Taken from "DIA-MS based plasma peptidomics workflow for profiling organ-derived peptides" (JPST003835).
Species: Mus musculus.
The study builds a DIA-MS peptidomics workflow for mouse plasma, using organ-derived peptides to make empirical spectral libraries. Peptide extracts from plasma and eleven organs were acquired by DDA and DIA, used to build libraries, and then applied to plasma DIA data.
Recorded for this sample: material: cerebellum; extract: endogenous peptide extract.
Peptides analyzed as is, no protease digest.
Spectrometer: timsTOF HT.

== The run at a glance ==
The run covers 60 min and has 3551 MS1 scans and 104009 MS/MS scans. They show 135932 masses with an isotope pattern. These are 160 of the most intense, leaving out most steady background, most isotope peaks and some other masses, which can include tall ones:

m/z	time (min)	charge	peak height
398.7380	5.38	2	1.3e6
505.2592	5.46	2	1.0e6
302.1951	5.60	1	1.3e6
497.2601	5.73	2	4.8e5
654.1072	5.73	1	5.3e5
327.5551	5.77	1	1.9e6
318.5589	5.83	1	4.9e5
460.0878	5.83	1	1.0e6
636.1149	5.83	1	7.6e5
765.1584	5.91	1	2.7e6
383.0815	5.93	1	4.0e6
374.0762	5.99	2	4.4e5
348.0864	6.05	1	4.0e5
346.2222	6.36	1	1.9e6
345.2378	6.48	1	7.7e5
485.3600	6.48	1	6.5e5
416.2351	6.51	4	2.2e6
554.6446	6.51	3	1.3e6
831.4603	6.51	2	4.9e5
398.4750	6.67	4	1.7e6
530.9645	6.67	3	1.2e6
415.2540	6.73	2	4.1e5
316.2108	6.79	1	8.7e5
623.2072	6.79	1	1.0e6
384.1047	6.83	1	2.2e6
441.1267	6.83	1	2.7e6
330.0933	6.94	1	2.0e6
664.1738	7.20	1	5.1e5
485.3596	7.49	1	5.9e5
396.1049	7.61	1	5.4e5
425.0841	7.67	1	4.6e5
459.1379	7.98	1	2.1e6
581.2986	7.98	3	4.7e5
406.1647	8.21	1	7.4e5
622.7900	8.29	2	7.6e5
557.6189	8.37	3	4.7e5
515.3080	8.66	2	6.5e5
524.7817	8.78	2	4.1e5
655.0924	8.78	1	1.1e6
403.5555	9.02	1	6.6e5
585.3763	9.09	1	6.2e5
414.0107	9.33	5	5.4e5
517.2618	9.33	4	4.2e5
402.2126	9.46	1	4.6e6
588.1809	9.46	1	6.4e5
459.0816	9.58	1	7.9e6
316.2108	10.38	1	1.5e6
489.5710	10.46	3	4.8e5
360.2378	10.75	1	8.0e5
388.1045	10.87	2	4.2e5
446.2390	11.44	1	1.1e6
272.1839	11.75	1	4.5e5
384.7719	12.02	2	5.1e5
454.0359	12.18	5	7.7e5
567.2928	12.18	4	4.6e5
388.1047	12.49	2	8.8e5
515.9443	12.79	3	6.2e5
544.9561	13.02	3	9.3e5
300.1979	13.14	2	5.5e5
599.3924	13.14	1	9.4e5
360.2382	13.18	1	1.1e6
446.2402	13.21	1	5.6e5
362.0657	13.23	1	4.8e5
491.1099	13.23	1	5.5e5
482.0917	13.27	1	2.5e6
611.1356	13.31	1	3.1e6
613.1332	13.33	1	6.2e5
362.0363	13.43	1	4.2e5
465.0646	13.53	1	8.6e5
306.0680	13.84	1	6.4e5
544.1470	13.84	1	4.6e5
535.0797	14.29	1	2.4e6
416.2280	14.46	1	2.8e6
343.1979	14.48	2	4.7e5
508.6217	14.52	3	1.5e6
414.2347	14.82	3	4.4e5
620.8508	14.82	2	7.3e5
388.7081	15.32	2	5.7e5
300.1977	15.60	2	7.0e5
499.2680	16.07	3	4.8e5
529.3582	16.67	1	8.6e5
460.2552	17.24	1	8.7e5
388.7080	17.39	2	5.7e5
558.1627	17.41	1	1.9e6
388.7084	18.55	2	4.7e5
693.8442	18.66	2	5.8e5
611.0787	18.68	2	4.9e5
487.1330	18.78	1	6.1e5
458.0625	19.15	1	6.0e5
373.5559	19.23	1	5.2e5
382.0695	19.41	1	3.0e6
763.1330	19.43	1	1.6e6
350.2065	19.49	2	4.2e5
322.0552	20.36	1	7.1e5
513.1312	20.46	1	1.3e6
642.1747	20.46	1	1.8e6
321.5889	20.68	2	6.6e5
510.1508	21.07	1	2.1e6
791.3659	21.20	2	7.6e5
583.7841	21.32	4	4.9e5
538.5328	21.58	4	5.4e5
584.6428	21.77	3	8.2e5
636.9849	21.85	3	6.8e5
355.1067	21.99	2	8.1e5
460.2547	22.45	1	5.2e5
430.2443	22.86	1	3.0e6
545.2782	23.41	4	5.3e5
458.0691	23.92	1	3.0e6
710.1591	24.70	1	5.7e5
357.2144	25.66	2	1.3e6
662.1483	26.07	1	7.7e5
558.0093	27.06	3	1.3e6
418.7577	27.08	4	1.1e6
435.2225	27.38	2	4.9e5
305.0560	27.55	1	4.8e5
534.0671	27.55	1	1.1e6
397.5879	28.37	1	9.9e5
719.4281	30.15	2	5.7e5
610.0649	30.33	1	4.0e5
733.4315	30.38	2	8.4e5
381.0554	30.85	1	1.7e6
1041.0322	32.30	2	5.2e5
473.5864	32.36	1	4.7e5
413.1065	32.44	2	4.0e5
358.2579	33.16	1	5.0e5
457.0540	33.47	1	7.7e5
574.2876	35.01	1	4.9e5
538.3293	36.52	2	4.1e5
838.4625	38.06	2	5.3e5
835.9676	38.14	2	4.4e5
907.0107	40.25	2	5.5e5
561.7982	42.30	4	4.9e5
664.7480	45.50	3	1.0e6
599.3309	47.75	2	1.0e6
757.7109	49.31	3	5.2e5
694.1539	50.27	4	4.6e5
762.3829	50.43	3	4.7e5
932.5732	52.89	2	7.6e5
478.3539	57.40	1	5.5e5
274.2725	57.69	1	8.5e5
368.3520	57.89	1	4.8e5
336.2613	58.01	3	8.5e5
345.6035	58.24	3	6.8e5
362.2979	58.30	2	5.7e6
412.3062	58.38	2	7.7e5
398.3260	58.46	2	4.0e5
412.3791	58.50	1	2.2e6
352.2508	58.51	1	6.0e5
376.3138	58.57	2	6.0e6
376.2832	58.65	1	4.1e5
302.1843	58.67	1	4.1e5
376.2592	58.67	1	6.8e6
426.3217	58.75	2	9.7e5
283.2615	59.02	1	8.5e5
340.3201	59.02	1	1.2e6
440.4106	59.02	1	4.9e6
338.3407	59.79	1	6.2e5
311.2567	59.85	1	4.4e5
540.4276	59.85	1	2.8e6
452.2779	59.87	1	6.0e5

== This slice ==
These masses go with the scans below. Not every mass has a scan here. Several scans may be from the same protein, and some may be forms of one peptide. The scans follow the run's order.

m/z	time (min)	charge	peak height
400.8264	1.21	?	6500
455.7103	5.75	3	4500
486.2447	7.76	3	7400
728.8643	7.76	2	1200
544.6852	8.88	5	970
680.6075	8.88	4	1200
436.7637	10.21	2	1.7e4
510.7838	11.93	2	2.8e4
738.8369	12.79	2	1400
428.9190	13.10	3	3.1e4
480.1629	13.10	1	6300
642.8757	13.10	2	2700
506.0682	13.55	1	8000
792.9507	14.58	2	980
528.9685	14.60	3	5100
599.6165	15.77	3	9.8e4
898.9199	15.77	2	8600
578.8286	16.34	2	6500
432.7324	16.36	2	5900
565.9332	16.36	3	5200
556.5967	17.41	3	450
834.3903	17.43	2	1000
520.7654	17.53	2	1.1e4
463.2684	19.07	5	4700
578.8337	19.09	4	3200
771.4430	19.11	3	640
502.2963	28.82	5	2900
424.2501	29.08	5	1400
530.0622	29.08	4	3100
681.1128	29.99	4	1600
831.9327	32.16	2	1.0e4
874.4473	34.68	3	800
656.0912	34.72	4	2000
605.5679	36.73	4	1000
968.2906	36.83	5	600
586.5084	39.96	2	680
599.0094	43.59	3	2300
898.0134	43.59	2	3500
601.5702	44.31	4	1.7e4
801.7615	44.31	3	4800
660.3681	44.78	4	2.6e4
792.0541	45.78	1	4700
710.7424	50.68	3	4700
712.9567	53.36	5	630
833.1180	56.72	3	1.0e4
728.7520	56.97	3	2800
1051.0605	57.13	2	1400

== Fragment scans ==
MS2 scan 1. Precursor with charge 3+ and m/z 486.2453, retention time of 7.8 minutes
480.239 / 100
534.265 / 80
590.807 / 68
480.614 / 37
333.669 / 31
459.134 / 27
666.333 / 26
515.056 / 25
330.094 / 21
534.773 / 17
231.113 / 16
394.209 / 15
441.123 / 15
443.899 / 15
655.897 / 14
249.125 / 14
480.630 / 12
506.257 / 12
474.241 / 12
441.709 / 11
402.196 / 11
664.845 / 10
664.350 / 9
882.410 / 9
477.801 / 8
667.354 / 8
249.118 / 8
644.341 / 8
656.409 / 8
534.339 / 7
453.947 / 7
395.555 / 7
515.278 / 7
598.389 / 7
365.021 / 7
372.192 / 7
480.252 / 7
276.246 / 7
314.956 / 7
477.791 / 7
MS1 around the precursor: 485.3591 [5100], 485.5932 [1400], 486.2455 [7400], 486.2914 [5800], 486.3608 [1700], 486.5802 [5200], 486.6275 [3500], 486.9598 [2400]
Peak assignments: 480.239: precursor-H2O+++, 534.265: y9++, 590.807: y10++, 333.669: y5++, 666.333: y5, 394.209: y10+++, 249.125: a2, 441.709: y7++, 402.196: internal GKSE, 664.350: y11++, 882.410: y7, 644.341: b6-H2O, 372.192: b3-H2O
Best candidate: EFLGKSEPERQH [good, 90%]

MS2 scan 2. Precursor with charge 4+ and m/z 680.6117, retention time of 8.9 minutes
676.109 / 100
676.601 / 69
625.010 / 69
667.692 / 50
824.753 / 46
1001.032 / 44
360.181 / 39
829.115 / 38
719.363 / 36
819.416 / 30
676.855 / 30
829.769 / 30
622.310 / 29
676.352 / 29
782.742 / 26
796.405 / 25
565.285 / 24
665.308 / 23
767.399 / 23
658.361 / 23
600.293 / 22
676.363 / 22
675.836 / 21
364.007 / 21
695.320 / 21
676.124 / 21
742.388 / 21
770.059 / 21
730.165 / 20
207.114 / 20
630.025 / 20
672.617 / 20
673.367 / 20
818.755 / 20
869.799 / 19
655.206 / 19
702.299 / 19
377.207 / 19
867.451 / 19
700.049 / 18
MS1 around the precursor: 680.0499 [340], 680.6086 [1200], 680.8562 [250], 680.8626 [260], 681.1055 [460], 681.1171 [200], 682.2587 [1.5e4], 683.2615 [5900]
Peak assignments: 676.109: precursor-H2O++++, 676.601: precursor-NH3++++ isotope, 667.692: b16+++, 824.753: b21+++, 1001.032: b16++, 360.181: y7++, 829.115: y21+++, 719.363: y7, 676.855: precursor-NH3++++ 2nd isotope, 622.310: y6, 676.352: precursor-NH3++++, 565.285: y5, 676.363: precursor-H2O++++ isotope, 207.114: a2, 377.207: y3, 867.451: b22+++, 700.049: b17+++
Best candidate: AYVDKYRYSRKKALEEPGSTEKT [good, 90%]

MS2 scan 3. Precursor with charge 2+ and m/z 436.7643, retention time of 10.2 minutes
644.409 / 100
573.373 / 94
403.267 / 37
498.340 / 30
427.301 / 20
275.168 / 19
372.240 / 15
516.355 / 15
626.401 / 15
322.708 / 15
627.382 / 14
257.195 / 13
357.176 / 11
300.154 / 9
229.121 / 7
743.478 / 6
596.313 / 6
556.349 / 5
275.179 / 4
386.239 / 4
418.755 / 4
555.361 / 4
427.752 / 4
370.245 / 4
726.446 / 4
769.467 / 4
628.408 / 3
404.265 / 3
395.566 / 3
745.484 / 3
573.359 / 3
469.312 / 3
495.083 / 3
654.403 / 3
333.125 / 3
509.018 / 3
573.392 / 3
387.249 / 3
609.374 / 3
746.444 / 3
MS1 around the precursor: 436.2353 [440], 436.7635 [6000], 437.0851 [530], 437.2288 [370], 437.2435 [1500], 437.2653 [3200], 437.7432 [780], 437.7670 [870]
Peak assignments: 644.409: y6, 573.373: y5, 403.267: y3, 498.340: y4-H2O, 427.301: internal GLKK, 275.168: y2, 372.240: y7++, 516.355: y4, 322.708: y6++, 627.382: y6-NH3, 257.195: internal KK, 357.176: b4, 300.154: b3, 229.121: b2, 743.478: y7, 556.349: y5-NH3, 386.239: y3-NH3, 427.752: precursor-H2O++, 370.245: internal AGLK, 726.446: b7
Best candidate: (ac)-SVAGLKKQ [firm, 99%]

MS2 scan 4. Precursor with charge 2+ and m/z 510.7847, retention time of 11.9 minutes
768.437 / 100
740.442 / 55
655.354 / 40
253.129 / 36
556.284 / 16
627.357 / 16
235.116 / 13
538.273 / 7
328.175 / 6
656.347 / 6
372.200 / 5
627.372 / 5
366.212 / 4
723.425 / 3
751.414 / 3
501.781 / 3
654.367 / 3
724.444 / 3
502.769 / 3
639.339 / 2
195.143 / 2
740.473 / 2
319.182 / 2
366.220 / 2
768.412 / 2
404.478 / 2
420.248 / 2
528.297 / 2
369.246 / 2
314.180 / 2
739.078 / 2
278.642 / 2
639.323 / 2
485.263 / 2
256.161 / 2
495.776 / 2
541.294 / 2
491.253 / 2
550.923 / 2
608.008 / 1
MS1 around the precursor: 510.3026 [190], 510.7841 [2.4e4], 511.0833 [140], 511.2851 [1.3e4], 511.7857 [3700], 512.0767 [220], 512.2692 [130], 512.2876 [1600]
Peak assignments: 768.437: b8, 740.442: a8, 655.354: b7, 253.129: y2, 556.284: b6, 627.357: a7, 538.273: b6-H2O, 328.175: b7++, 372.200: b4, 366.212: y3, 751.414: b8-NH3, 501.781: precursor-H2O++, 278.642: b6++
Best candidate: RSGAPSVLPH [good, 90%]

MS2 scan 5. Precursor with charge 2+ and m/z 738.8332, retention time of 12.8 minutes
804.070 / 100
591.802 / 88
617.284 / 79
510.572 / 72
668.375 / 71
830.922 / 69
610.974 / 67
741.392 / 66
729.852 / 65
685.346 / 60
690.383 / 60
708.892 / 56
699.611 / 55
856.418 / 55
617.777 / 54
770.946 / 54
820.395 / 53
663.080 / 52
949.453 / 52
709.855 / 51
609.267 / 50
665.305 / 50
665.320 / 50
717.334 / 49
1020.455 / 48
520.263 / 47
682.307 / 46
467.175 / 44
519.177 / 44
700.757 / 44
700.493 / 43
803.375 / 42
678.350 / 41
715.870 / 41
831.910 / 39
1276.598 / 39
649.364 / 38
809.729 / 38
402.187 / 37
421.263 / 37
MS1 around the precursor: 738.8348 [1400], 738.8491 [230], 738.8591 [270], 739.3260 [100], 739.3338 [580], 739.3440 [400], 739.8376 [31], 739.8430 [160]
Peak assignments: no ion series assigned
Best candidate: none found

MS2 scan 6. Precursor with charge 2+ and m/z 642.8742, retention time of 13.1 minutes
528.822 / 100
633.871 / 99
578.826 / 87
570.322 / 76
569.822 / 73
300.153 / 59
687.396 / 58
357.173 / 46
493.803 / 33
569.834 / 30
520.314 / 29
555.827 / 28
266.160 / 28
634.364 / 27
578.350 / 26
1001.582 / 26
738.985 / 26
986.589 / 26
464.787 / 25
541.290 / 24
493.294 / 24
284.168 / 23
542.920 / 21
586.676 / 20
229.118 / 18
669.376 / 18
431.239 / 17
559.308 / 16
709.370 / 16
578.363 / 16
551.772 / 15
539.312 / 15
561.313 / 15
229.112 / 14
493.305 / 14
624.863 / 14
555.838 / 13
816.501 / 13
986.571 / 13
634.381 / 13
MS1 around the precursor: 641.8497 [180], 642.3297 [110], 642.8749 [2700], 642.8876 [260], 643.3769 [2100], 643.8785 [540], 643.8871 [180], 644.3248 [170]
Against scan 3, this peptide measures about 412.22 Da heavier. The peaks in common include that scan's b2, b3 and b4. Shifted by that mass, divided by the ion's charge: scan 3's y2 to 687.396 (y5 here), y6++ to 528.822 (y9++ here), y7++ to 578.350 (y10++ here).
Peak assignments: 528.822: y9++, 633.871: precursor-H2O++, 570.322: b10++ isotope, 569.822: b10++, 300.153: b3, 687.396: y5, 357.173: b4, 569.834: y10-NH3++, 520.314: y9-NH3++, 266.160: y2-H2O, 634.364: precursor-NH3++, 578.350: y10++, 1001.582: b9, 464.787: y7++, 541.290: y4-H2O, 284.168: y2, 229.118: b2, 431.239: y3, 559.308: y4, 561.313: b10-NH3++, 493.305: y8++
Best candidate: (ac)-SVAGLKKQFHK [firm, 99%]

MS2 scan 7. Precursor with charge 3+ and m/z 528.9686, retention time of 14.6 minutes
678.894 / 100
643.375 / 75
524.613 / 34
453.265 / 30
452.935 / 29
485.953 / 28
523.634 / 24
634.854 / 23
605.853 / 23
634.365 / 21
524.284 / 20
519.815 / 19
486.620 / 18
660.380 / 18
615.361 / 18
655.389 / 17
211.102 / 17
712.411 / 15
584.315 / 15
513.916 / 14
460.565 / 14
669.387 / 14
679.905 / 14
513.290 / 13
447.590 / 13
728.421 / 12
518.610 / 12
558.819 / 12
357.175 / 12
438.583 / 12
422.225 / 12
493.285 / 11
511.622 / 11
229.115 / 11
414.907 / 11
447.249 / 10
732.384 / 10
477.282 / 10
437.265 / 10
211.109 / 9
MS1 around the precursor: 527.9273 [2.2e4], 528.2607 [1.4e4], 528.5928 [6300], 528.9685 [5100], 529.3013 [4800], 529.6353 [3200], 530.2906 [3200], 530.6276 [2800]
Against scan 6, the neutral mass is about 300.15 Da heavier. Shared peaks include that scan's b2 and b4. Shifted by that mass, divided by the ion's charge: that scan's y2 to 584.315 (y5 here), y8++ to 643.375 (y11++ here), y9++ to 678.894 (y12++ here), y10++ to 728.421 (y13++ here).
Peak assignments: 678.894: y12++, 643.375: y11++, 485.953: y13+++, 634.854: y11-NH3++, 605.853: y10-H2O++, 634.365: y11-H2O++, 660.380: b12-H2O++, 584.315: y5, 669.387: b12++, 728.421: y13++, 357.175: b4, 229.115: b2, 447.249: y4, 211.109: b2-H2O
Best candidate: (ac)-SVAGLKKQFHKATQ [firm, 99%]

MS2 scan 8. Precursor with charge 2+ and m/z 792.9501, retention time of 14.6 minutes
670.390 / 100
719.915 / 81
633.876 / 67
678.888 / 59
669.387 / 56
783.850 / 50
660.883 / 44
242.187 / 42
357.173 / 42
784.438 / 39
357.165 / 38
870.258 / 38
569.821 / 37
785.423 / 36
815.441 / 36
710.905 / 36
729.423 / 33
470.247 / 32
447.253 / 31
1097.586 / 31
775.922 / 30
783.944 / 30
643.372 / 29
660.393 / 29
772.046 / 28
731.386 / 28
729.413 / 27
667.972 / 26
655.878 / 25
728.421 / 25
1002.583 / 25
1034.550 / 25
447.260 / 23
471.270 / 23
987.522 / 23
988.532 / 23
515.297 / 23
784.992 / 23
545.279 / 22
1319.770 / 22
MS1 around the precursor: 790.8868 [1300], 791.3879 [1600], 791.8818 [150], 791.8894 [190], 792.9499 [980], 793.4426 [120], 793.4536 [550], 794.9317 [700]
The same neutral mass as scan 7, in a different charge state and at about the same time. The peaks in common include that scan's b4, b12++, y4, y11++, y12++ and y13++.
Peak assignments: 670.390: y12-NH3++, 719.915: b13++, 633.876: b11++, 678.888: y12++, 669.387: b12++, 660.883: b12-NH3++, 242.187: internal LK, 357.173: b4, 784.438: precursor-NH3++, 569.821: b10++, 710.905: b13-H2O++, 447.253: y4, 783.944: precursor-H2O++, 643.372: y11++, 660.393: b12-H2O++, 731.386: y6, 728.421: y13++, 987.522: y8, 988.532: y8 isotope, 1319.770: b12-H2O
Best candidate: (ac)-SVAGLKKQFHKATQ [firm, 99%]

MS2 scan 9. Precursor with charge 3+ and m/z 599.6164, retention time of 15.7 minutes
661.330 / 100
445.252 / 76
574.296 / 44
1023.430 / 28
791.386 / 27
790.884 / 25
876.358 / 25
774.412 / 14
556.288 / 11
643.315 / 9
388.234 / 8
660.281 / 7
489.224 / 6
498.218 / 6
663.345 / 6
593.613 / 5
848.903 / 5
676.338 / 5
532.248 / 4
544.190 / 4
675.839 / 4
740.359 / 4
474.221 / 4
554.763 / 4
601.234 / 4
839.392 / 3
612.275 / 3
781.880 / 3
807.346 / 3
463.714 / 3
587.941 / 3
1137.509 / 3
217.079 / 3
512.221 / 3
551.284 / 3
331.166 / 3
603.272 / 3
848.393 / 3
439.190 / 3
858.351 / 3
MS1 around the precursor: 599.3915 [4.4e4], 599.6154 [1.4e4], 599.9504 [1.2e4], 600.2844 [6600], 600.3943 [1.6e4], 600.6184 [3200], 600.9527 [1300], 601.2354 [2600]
Peak assignments: 661.330: y7, 445.252: y5, 574.296: y6, 1023.430: b9, 791.386: y15++ isotope, 790.884: y15++, 876.358: b8, 774.412: y8, 556.288: y6-H2O, 643.315: y7-H2O, 388.234: y4, 593.613: precursor-H2O+++, 676.338: y13++ isotope, 544.190: b5-H2O, 675.839: y13++, 740.359: y14++, 474.221: internal TEDK, 839.392: y16-H2O++, 612.275: b11++, 781.880: y15-H2O++, 217.079: b2, 512.221: b9++, 331.166: y7++, 603.272: b11-H2O++, 848.393: y16++, 858.351: b8-H2O
Best candidate: TDTEDKGEFLSEGGGVR [firm, 99%]

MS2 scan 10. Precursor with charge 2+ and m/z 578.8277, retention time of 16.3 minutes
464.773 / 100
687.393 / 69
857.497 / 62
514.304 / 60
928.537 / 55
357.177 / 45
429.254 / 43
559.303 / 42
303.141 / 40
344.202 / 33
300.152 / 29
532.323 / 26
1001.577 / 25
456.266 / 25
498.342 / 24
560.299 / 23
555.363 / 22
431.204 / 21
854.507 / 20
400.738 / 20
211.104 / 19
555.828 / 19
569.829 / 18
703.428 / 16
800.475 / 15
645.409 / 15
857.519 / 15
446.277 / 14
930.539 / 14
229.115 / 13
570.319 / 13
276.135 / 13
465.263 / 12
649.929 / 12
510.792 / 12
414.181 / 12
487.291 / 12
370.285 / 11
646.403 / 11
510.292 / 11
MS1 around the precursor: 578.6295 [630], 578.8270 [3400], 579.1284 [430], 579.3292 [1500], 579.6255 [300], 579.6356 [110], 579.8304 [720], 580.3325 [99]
Relative to scan 6, this peptide measures about 128.09 Da lighter. Shared peaks include that scan's b2, b3, b4 and b9. Moved by the same mass, divided by the ion's charge: scan 6's y3 to 303.141 (y2 here), y4 to 431.204 (y3 here), y5 to 559.303 (y4 here), y7++ to 400.738 (y6++ here), y8++ to 429.254 (y7++ here).
Peak assignments: 464.773: y8++, 687.393: y5, 857.497: y7, 514.304: y9++, 928.537: y8, 357.177: b4, 429.254: y7++, 559.303: y4, 303.141: y2, 344.202: y5++, 300.152: b3, 532.323: internal KKQF, 1001.577: b9, 456.266: y8-NH3++, 498.342: internal LKKQ, 431.204: y3, 854.507: b8, 400.738: y6++, 211.104: b2-H2O, 569.829: precursor-H2O++, 800.475: y6, 229.115: b2, 570.319: precursor-NH3++, 276.135: internal QF, 414.181: y3-NH3
Best candidate: (ac)-SVAGLKKQFH [firm, 99%]

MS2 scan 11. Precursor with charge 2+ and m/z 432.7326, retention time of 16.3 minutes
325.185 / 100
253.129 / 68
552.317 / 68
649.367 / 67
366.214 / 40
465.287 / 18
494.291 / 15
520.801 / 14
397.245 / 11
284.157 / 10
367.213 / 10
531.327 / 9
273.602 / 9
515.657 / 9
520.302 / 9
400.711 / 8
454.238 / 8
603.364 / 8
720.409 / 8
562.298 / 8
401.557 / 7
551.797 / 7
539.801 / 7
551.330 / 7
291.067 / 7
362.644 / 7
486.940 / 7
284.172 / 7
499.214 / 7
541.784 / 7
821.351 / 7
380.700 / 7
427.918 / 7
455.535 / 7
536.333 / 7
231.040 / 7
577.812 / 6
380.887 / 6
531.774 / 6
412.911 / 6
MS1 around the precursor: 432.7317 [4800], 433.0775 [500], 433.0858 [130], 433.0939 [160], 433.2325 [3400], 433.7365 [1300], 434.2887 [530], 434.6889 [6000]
Peak assignments: 325.185: y6++, 253.129: y2, 552.317: y5, 649.367: y6, 366.214: y3, 465.287: y4, 397.245: internal PSVL, 720.409: y7
Best candidate: SGAPSVLPH [firm, 99%]

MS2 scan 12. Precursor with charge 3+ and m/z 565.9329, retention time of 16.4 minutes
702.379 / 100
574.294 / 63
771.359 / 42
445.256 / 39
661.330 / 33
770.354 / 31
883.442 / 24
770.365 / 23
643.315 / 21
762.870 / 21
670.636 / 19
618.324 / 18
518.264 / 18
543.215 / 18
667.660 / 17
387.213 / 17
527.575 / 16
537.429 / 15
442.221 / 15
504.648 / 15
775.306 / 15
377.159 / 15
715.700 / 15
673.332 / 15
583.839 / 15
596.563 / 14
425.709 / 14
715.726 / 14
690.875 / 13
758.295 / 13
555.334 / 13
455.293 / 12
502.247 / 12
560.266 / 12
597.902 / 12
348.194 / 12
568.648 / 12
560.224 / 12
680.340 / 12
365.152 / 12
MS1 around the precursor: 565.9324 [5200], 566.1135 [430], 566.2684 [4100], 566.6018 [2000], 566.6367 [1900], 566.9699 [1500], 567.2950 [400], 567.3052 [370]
Compared with scan 9, this peptide measures about 101.05 Da lighter. Recurring here: that scan's y5, y6 and y7. Shifted by that mass: that scan's b8 to 775.306 (b7 here).
Peak assignments: 574.294: y6, 445.256: y5, 661.330: y7, 643.315: y7-H2O, 618.324: y12++, 775.306: b7, 758.295: b7-NH3, 560.266: precursor-NH3+++, 348.194: internal FLS
Best candidate: DTEDKGEFLSEGGGVR [good, 90%]

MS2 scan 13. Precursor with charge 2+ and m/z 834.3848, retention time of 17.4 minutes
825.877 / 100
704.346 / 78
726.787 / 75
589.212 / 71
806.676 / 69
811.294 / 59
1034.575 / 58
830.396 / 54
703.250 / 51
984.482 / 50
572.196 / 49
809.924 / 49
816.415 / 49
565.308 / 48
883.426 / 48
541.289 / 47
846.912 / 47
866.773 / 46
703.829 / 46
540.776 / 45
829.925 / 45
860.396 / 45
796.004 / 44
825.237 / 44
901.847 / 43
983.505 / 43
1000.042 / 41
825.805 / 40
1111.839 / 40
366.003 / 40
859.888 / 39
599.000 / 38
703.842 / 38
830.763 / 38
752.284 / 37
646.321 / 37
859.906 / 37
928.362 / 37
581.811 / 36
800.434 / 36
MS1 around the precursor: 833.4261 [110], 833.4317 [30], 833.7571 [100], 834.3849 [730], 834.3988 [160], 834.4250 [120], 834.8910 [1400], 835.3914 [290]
Peak assignments: 825.877: precursor-NH3++, 589.212: y5, 703.250: y6, 703.842: b12++, 646.321: b11++, 928.362: y8
Best candidate: HVKIFDPQNPDDNE [good, 90%]

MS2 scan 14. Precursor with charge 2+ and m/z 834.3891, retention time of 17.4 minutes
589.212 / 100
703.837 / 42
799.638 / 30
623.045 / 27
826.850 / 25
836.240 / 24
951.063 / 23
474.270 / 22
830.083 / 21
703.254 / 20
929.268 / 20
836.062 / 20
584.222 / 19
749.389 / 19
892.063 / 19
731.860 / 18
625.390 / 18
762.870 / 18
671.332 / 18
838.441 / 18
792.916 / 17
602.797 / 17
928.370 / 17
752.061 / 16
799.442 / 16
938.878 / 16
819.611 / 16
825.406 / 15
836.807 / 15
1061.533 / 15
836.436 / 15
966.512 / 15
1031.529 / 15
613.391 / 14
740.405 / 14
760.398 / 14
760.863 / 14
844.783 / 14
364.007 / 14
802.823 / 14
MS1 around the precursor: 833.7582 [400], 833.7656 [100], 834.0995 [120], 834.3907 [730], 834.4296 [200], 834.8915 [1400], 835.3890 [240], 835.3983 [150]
Same precursor as scan 13 and at about the same time. The peaks in common include that scan's b12++, y5, y6 and y8.
Peak assignments: 589.212: y5, 703.837: b12++, 703.254: y6, 625.390: b5, 928.370: y8, 1061.533: b9-H2O, 740.405: b6, 760.863: b13++
Best candidate: HVKIFDPQNPDDNE [good, 90%]

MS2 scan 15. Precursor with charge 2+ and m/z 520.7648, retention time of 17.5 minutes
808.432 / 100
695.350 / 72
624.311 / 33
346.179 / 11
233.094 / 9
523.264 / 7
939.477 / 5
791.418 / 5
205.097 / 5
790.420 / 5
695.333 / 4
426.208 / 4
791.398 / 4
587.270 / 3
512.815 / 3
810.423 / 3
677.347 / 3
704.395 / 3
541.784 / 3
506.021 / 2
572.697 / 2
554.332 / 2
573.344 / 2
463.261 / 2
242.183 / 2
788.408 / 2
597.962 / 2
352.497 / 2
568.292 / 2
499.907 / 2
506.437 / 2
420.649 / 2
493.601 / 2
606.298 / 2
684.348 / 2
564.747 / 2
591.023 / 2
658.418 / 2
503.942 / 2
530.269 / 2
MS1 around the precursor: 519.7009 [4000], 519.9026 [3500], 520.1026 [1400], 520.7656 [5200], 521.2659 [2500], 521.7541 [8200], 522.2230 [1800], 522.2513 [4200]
Peak assignments: 808.432: y7, 695.350: y6, 624.311: y5, 346.179: b3, 233.094: b2, 523.264: y4, 939.477: y8, 205.097: a2, 790.420: y7-H2O, 791.398: y7-NH3, 677.347: y6-H2O, 788.408: b7, 606.298: y5-H2O
Best candidate: TMLATRNFS [firm, 99%]

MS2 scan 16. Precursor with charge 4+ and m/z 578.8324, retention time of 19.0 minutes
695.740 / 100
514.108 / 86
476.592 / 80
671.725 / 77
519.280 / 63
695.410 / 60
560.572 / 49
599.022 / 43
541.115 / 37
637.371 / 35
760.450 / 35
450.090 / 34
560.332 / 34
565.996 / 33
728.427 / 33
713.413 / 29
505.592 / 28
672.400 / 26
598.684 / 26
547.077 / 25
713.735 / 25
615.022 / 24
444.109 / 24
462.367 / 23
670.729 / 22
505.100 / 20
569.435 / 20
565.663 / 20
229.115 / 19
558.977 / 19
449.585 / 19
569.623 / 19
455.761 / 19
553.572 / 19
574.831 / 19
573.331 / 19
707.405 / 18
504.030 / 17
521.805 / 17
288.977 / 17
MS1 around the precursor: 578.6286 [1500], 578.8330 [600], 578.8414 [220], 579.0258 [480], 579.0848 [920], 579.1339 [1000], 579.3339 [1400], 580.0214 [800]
Peak assignments: 695.740: y19+++ isotope, 671.725: y18+++, 519.280: y5, 695.410: y19+++, 599.022: b16+++ isotope, 565.996: b15+++ isotope, 728.427: y20+++, 713.413: b19+++, 598.684: b16+++, 615.022: y16+++, 565.663: b15+++, 229.115: b2, 521.805: y19++++
Best candidate: (ac)-SVAGLKKQFHKATQKVSEKVG [good, 90%]

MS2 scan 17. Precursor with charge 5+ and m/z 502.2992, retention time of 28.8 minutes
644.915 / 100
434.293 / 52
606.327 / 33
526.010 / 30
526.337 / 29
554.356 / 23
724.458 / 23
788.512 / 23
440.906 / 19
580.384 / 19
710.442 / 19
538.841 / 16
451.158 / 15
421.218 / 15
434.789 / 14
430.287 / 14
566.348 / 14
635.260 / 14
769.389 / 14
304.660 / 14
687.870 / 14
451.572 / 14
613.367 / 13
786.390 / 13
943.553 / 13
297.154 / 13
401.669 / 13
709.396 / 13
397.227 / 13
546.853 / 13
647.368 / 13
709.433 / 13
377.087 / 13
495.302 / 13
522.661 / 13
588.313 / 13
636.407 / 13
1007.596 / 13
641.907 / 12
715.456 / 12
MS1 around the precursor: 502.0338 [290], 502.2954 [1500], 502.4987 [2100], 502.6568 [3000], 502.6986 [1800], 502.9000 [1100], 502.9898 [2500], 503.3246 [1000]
Peak assignments: 434.293: y7++, 606.327: b5, 526.010: y13+++, 788.512: y13++, 769.389: b6, 709.433: internal PKLRVD, 495.302: internal IRPQ, 588.313: b5-H2O
Best candidate: KYVSQYYPKLRVDIRPQLLK [tentative, 60%]

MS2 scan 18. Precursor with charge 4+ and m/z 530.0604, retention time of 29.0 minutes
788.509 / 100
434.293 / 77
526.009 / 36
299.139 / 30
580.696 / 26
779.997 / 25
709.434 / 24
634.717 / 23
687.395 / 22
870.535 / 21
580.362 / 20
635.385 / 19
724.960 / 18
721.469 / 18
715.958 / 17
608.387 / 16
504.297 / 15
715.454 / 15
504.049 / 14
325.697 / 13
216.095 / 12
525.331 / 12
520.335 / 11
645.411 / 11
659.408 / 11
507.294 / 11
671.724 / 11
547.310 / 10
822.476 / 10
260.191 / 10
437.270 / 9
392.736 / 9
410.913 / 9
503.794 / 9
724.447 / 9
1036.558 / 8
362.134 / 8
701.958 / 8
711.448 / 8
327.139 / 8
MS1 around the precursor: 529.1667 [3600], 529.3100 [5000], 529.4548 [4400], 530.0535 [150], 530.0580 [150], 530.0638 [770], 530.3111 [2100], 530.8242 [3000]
Peak assignments: 788.509: y13++, 434.293: y7++, 526.009: y13+++, 580.696: y14+++ isotope, 779.997: y13-NH3++, 709.434: internal PKLRVD, 634.717: y15+++, 580.362: y14+++, 1036.558: b8, 362.134: b3-NH3
Best candidate: SQYYPKLRVDIRPQLLK [good, 90%]

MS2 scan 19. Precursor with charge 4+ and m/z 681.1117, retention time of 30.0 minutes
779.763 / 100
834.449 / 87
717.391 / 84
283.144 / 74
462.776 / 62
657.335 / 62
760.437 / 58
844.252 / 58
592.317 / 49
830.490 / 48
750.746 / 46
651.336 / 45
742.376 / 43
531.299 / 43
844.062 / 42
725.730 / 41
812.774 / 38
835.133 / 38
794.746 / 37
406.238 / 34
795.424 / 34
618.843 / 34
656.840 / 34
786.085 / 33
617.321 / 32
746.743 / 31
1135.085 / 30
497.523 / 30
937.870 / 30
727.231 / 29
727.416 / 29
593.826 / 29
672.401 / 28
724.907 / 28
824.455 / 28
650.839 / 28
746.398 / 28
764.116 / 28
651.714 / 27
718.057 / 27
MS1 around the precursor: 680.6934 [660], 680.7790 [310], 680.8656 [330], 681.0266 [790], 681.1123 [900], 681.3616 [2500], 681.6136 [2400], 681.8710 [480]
Peak assignments: no ion series assigned
Best candidate: no reliable match

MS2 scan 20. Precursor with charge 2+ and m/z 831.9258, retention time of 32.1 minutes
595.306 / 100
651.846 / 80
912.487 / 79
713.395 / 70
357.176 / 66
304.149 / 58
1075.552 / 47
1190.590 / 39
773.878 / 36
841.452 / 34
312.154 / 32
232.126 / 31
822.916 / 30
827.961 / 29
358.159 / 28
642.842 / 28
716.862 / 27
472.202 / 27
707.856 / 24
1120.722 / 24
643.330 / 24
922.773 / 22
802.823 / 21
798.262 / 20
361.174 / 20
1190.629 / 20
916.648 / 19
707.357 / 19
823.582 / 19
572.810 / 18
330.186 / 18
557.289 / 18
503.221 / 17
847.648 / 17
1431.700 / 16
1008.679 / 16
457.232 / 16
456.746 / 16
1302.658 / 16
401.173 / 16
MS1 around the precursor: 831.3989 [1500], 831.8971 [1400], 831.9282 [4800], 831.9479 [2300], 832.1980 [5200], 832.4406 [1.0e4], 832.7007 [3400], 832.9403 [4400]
Peak assignments: 595.306: b10++, 651.846: b11++, 912.487: b8, 713.395: b6, 357.176: internal NLE, 1075.552: b9, 841.452: b7, 312.154: b3-H2O, 232.126: y2, 822.916: precursor-H2O++, 642.842: b11-H2O++, 707.856: b12-NH3++, 643.330: b11-NH3++, 361.174: y3, 707.357: b12-H2O++, 557.289: b5, 1431.700: b12, 457.232: y4-NH3, 456.746: b8++, 1302.658: b11
Best candidate: DTLNIRQAYNLENV [firm, 99%]

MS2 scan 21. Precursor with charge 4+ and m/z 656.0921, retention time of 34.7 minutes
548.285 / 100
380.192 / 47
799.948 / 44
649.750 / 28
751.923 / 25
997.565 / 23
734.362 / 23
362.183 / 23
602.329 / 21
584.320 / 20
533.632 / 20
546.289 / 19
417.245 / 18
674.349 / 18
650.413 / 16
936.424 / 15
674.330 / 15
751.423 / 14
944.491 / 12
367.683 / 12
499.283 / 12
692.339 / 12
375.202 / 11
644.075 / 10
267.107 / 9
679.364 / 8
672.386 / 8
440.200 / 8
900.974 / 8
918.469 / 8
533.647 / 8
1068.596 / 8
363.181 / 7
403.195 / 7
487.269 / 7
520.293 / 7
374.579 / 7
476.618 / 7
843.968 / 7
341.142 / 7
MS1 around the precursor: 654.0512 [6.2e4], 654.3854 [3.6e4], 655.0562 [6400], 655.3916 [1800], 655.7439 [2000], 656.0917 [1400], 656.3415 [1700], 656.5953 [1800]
Peak assignments: 548.285: b5, 380.192: b3, 799.948: y15++, 751.923: y14++ isotope, 997.565: y9, 734.362: b6, 362.183: b3-H2O, 602.329: internal PSAFKA, 533.632: y15+++, 546.289: y5, 417.245: y4, 674.349: y6, 936.424: b8, 751.423: y14++, 944.491: y18++, 367.683: b6++, 499.283: y9++, 267.107: b2, 672.386: y12++, 900.974: y17++, 1068.596: y10, 403.195: internal PSAF
Best candidate: HELPAWSDSPSAFKAPLLQEAQAK [firm, 99%]

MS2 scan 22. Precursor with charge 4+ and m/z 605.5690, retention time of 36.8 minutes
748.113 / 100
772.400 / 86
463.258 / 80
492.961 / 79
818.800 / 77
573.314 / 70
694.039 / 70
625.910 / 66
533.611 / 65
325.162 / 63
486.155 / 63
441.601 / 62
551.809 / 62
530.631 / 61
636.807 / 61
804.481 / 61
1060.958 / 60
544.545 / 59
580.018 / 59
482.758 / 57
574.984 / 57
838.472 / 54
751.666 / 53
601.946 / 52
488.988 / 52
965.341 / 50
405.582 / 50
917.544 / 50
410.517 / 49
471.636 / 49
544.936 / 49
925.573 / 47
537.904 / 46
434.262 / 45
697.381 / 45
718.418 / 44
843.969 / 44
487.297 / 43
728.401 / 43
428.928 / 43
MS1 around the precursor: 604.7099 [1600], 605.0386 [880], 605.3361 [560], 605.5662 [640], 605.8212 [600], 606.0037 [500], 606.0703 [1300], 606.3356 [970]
Peak assignments: 463.258: y8++, 728.401: y14++
Best candidate: (ac)-SVIDHVRDM(ox)AAAGLHSNVRLLS [tentative, 60%]

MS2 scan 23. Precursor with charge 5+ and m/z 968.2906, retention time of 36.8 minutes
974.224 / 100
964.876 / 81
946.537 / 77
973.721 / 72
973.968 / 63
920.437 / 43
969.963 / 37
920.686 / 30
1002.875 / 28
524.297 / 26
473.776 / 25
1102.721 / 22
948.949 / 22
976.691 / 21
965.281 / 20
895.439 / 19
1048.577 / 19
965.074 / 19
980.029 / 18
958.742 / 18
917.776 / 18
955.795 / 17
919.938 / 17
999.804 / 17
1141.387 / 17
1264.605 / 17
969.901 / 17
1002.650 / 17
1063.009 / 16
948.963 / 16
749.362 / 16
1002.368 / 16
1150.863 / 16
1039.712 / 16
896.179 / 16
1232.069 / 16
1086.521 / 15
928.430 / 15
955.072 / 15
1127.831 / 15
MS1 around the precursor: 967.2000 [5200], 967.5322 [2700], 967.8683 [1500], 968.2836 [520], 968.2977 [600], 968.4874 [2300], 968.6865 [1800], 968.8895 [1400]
Peak assignments: no ion series assigned
Best candidate: unknown

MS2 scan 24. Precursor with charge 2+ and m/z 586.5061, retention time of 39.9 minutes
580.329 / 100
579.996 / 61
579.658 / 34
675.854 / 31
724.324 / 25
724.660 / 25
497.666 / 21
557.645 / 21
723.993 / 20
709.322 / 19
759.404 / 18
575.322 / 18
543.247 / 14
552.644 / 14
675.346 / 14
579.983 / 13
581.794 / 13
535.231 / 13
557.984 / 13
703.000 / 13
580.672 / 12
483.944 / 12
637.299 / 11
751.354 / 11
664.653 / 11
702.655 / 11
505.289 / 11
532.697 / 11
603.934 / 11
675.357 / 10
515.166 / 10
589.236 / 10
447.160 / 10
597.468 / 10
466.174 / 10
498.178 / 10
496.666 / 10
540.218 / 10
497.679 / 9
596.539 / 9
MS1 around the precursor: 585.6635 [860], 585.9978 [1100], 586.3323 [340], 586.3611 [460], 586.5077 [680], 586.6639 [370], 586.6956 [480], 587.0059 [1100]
Peak assignments: no ion series assigned
Best candidate: no peptide assigned

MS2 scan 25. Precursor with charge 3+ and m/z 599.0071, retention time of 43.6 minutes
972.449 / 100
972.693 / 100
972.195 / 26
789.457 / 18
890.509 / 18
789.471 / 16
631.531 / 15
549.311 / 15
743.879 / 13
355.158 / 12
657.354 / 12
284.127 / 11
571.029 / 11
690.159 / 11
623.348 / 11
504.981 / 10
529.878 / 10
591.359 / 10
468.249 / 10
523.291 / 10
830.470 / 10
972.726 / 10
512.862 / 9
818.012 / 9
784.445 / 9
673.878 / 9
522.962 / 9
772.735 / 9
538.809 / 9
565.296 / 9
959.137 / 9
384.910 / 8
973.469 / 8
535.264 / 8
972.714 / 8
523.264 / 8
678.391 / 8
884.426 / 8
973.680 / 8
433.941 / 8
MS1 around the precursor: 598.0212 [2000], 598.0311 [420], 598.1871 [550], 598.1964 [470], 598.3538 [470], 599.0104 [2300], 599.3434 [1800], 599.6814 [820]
Peak assignments: 789.457: y6, 890.509: y7, 565.296: b6, 678.391: b7
Best candidate: PLPGAELVQTPLQLYR [good, 90%]

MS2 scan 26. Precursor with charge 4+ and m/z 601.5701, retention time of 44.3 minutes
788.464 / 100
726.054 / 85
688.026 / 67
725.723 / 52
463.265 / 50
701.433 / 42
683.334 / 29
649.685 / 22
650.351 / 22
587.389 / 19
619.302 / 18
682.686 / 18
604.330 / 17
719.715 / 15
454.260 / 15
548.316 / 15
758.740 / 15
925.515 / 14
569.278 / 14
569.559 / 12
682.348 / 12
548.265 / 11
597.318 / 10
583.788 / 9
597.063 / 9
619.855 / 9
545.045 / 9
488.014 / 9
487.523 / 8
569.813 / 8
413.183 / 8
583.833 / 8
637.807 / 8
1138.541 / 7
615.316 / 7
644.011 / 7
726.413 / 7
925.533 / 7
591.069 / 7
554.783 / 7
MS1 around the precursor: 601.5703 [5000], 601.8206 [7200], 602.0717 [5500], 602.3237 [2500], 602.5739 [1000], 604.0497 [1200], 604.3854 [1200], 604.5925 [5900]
Peak assignments: 788.464: y7, 726.054: y20+++ isotope, 688.026: y19+++, 725.723: y20+++, 463.265: y8++, 701.433: y6, 683.334: b13++, 649.685: y18+++, 587.389: y5, 619.302: b11++, 454.260: y8-H2O++, 548.316: y10++, 758.740: y21+++, 925.515: y8, 548.265: b9++, 597.318: precursor-NH3++++, 583.788: b10++, 597.063: precursor-H2O++++, 583.833: y11++
Best candidate: (ac)-SVIDHVRDMAAAGLHSNVRLLS [firm, 99%]

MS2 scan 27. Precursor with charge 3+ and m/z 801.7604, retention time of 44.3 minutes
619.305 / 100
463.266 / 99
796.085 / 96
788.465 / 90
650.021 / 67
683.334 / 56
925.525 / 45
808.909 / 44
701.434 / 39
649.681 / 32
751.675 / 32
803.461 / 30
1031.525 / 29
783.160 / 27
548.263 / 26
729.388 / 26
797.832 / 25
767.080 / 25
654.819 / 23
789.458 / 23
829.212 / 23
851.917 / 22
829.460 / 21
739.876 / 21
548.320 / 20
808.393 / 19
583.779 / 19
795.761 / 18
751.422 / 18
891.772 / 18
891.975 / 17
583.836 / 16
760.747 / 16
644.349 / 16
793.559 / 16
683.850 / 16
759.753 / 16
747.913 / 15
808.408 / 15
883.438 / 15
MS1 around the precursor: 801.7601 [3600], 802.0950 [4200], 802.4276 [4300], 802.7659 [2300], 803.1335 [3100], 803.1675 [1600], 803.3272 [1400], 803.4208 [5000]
The same neutral mass as scan 26, in a different charge state and at about the same time. Recurring here: scan 26's b11++, b13++, y6, y7, y8, y8++, y10++ and y11++.
Peak assignments: 619.305: b11++, 463.266: y8++, 796.085: precursor-NH3+++, 788.465: y7, 683.334: b13++, 925.525: y8, 701.434: y6, 1031.525: y19++, 548.263: b9++, 654.819: b12++, 851.917: b16++, 739.876: b14++, 548.320: y10++, 583.779: b10++, 795.761: precursor-H2O+++, 583.836: y11++, 808.408: b15++
Best candidate: (ac)-SVIDHVRDMAAAGLHSNVRLLS [good, 90%]

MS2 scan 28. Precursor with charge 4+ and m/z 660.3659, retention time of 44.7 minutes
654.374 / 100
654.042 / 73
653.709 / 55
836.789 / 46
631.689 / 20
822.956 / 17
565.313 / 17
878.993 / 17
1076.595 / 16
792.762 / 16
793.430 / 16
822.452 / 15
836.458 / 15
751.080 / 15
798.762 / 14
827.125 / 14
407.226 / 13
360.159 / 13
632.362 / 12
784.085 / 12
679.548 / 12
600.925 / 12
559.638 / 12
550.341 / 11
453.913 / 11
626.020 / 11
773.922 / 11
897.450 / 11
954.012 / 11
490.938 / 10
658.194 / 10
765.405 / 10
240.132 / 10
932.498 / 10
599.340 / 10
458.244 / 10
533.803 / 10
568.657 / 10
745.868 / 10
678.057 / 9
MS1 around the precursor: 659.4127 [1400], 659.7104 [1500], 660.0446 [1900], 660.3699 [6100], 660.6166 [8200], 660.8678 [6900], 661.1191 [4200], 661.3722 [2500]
Peak assignments: no ion series assigned
Best candidate: no reliable match

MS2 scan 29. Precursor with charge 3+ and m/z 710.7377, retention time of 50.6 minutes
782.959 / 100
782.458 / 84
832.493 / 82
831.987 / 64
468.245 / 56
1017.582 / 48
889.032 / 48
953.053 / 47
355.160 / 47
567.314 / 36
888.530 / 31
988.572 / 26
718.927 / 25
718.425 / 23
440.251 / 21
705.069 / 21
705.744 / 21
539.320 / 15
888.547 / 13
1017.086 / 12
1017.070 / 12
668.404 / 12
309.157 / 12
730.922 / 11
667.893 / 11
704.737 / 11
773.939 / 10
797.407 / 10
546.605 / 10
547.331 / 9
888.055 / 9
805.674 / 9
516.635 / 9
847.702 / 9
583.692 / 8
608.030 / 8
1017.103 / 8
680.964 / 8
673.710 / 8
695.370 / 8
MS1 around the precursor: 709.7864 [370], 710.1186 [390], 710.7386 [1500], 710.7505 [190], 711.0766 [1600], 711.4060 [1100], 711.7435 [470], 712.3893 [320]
Peak assignments: 782.959: y12++ isotope, 782.458: y12++, 832.493: y13++ isotope, 831.987: y13++, 468.245: b5, 889.032: y14++ isotope, 953.053: y15++, 355.160: b4, 567.314: b6, 888.530: y14++, 988.572: y16++, 718.927: y11++ isotope, 718.425: y11++, 440.251: a5, 705.069: precursor-NH3+++, 539.320: a6, 1017.086: y17++, 704.737: precursor-H2O+++, 773.939: y12-NH3++, 547.331: y4-NH3, 695.370: b7
Best candidate: PGAELVQTPLQLYRYLLR [good, 90%]

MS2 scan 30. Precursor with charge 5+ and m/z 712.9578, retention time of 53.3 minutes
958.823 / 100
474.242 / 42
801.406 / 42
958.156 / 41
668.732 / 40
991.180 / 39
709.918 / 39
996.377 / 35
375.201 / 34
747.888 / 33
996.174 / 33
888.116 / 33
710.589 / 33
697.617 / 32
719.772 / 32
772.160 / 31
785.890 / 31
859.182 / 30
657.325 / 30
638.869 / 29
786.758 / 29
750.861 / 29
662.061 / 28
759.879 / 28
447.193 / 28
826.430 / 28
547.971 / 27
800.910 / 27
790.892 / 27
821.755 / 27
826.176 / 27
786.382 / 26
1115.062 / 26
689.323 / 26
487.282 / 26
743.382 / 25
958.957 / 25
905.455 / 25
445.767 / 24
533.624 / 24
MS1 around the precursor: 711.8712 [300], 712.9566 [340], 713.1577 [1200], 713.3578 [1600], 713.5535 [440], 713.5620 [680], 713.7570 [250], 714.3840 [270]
Peak assignments: no ion series assigned
Best candidate: not identified

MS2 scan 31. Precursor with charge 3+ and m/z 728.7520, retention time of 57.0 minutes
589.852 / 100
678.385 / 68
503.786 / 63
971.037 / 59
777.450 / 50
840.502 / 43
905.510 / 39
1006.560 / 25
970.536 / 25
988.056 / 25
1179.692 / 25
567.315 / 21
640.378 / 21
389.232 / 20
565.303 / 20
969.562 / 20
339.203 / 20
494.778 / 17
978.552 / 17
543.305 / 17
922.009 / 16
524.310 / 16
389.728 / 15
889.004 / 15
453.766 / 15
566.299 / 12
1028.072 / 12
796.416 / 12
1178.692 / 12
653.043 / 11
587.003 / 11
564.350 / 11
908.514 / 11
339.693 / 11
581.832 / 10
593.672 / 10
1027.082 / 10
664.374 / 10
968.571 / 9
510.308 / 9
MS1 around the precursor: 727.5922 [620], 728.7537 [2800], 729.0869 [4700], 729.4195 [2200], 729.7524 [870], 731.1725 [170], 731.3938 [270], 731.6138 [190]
Compared with scan 25, this peptide measures about 389.23 Da heavier. Shared peaks include scan 25's b6 and b7. Shifted by that mass: scan 25's y6 to 1178.692 (y9 here).
Peak assignments: 589.852: y9++, 678.385: b7, 777.450: b8, 840.502: y6, 905.510: b9, 1006.560: b10, 970.536: b17++, 567.315: internal PGAELV, 640.378: y10++, 565.303: b6, 339.203: internal PLQ, 978.552: y17-H2O++, 889.004: b16++, 1178.692: y9, 564.350: y4, 1027.082: b18++, 968.571: y7
Best candidate: PLPGAELVQTPLQLYRYLL [firm, 99%]

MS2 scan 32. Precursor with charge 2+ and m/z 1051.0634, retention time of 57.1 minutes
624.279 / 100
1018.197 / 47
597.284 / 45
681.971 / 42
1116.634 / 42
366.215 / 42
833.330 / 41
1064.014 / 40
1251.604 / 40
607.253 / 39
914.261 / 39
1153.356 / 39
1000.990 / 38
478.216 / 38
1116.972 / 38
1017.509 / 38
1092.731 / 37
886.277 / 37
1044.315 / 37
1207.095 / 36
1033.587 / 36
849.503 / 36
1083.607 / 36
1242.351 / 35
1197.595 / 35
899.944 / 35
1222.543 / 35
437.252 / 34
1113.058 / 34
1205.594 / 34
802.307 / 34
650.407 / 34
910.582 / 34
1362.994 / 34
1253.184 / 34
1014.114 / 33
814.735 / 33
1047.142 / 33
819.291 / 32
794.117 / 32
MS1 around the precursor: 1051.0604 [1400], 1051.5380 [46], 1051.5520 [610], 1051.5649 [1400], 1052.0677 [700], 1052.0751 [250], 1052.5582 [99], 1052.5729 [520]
Peak assignments: no ion series assigned
Best candidate: no reliable match

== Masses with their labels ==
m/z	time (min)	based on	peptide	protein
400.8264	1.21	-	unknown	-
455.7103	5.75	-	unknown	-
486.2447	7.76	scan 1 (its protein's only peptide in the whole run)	EFLGKSEPERQH	Abhd12 (rests on one peptide)
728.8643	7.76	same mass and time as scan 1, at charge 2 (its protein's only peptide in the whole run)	EFLGKSEPERQH	Abhd12 (rests on one peptide)
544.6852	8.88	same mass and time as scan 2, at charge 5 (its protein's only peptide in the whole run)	AYVDKYRYSRKKALEEPGSTEKT	Scaf11 (rests on one peptide)
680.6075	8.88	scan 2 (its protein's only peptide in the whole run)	AYVDKYRYSRKKALEEPGSTEKT	Scaf11 (rests on one peptide)
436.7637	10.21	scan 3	(ac)-SVAGLKKQ	Sh3gl2 (or a close relative)
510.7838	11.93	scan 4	RSGAPSVLPH	Camk2a
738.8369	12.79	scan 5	unknown	-
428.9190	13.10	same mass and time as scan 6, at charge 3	(ac)-SVAGLKKQFHK	Sh3gl2 (or a close relative)
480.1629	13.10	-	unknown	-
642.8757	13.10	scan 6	(ac)-SVAGLKKQFHK	Sh3gl2 (or a close relative)
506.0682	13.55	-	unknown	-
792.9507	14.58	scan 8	(ac)-SVAGLKKQFHKATQ	Sh3gl2
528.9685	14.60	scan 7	(ac)-SVAGLKKQFHKATQ	Sh3gl2
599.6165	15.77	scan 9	TDTEDKGEFLSEGGGVR	Fga
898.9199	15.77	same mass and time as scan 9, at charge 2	TDTEDKGEFLSEGGGVR	Fga
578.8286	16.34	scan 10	(ac)-SVAGLKKQFH	Sh3gl2 (or a close relative)
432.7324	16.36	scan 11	SGAPSVLPH	Camk2a
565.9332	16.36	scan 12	DTEDKGEFLSEGGGVR	Fga
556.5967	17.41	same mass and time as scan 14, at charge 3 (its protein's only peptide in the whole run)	HVKIFDPQNPDDNE	Crkl (rests on one peptide)
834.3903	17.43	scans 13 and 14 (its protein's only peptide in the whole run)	HVKIFDPQNPDDNE	Crkl (rests on one peptide)
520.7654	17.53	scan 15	TMLATRNFS	Camk2a (or a close relative)
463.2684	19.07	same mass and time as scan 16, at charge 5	(ac)-SVAGLKKQFHKATQKVSEKVG	Sh3gl2
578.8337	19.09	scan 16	(ac)-SVAGLKKQFHKATQKVSEKVG	Sh3gl2
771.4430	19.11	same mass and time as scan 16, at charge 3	(ac)-SVAGLKKQFHKATQKVSEKVG	Sh3gl2
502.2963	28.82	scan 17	KYVSQYYPKLRVDIRPQLLK (uncertain)	Hp1bp3, if the peptide is right
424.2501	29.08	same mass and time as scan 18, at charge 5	SQYYPKLRVDIRPQLLK	Hp1bp3
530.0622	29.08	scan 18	SQYYPKLRVDIRPQLLK	Hp1bp3
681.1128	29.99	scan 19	unknown	-
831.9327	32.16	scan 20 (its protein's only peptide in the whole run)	DTLNIRQAYNLENV	Pbrm1 (rests on one peptide)
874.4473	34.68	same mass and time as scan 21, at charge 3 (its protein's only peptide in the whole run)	HELPAWSDSPSAFKAPLLQEAQAK	Nt5dc3 (rests on one peptide)
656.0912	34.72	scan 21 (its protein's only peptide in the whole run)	HELPAWSDSPSAFKAPLLQEAQAK	Nt5dc3 (rests on one peptide)
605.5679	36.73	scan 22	(ac)-SVIDHVRDM(ox)AAAGLHSNVRLLS (uncertain)	Anapc7, if the peptide is right
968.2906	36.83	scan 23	unknown	-
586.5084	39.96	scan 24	unknown	-
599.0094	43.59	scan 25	PLPGAELVQTPLQLYR	Lyrm9
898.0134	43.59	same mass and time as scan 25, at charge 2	PLPGAELVQTPLQLYR	Lyrm9
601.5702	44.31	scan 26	(ac)-SVIDHVRDMAAAGLHSNVRLLS	Anapc7
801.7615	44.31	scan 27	(ac)-SVIDHVRDMAAAGLHSNVRLLS	Anapc7
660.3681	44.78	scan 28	unknown	-
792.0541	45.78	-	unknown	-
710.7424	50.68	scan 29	PGAELVQTPLQLYRYLLR	Lyrm9
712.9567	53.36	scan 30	unknown	-
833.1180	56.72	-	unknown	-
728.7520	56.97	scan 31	PLPGAELVQTPLQLYRYLL	Lyrm9
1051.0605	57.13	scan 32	unknown	-

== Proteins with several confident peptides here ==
- Scans 3, 6, 7, 8, 10 and 16: 5 peptides of Endophilin-A1 (Sh3gl2, Q62420). These scans cover residues 2-22 of its 352 residues. 3 of the peptides could also come from a close relative.
- Scans 4, 11 and 15: 3 peptides of Calcium/calmodulin-dependent protein kinase type II subunit alpha (Camk2a, P11798). These scans cover residues 306-314 and 469-478 of its 478 residues. 1 of the peptides could also come from a close relative.
- Scans 9 and 12: 2 peptides of Fibrinogen alpha chain (Fga, E9PV24). These scans cover residues 20-36 of its 789 residues.
- Scans 25, 29 and 31: 3 peptides of LYR motif-containing protein 9 (Lyrm9, Q3UN90). These scans cover residues 3-22 of its 78 residues.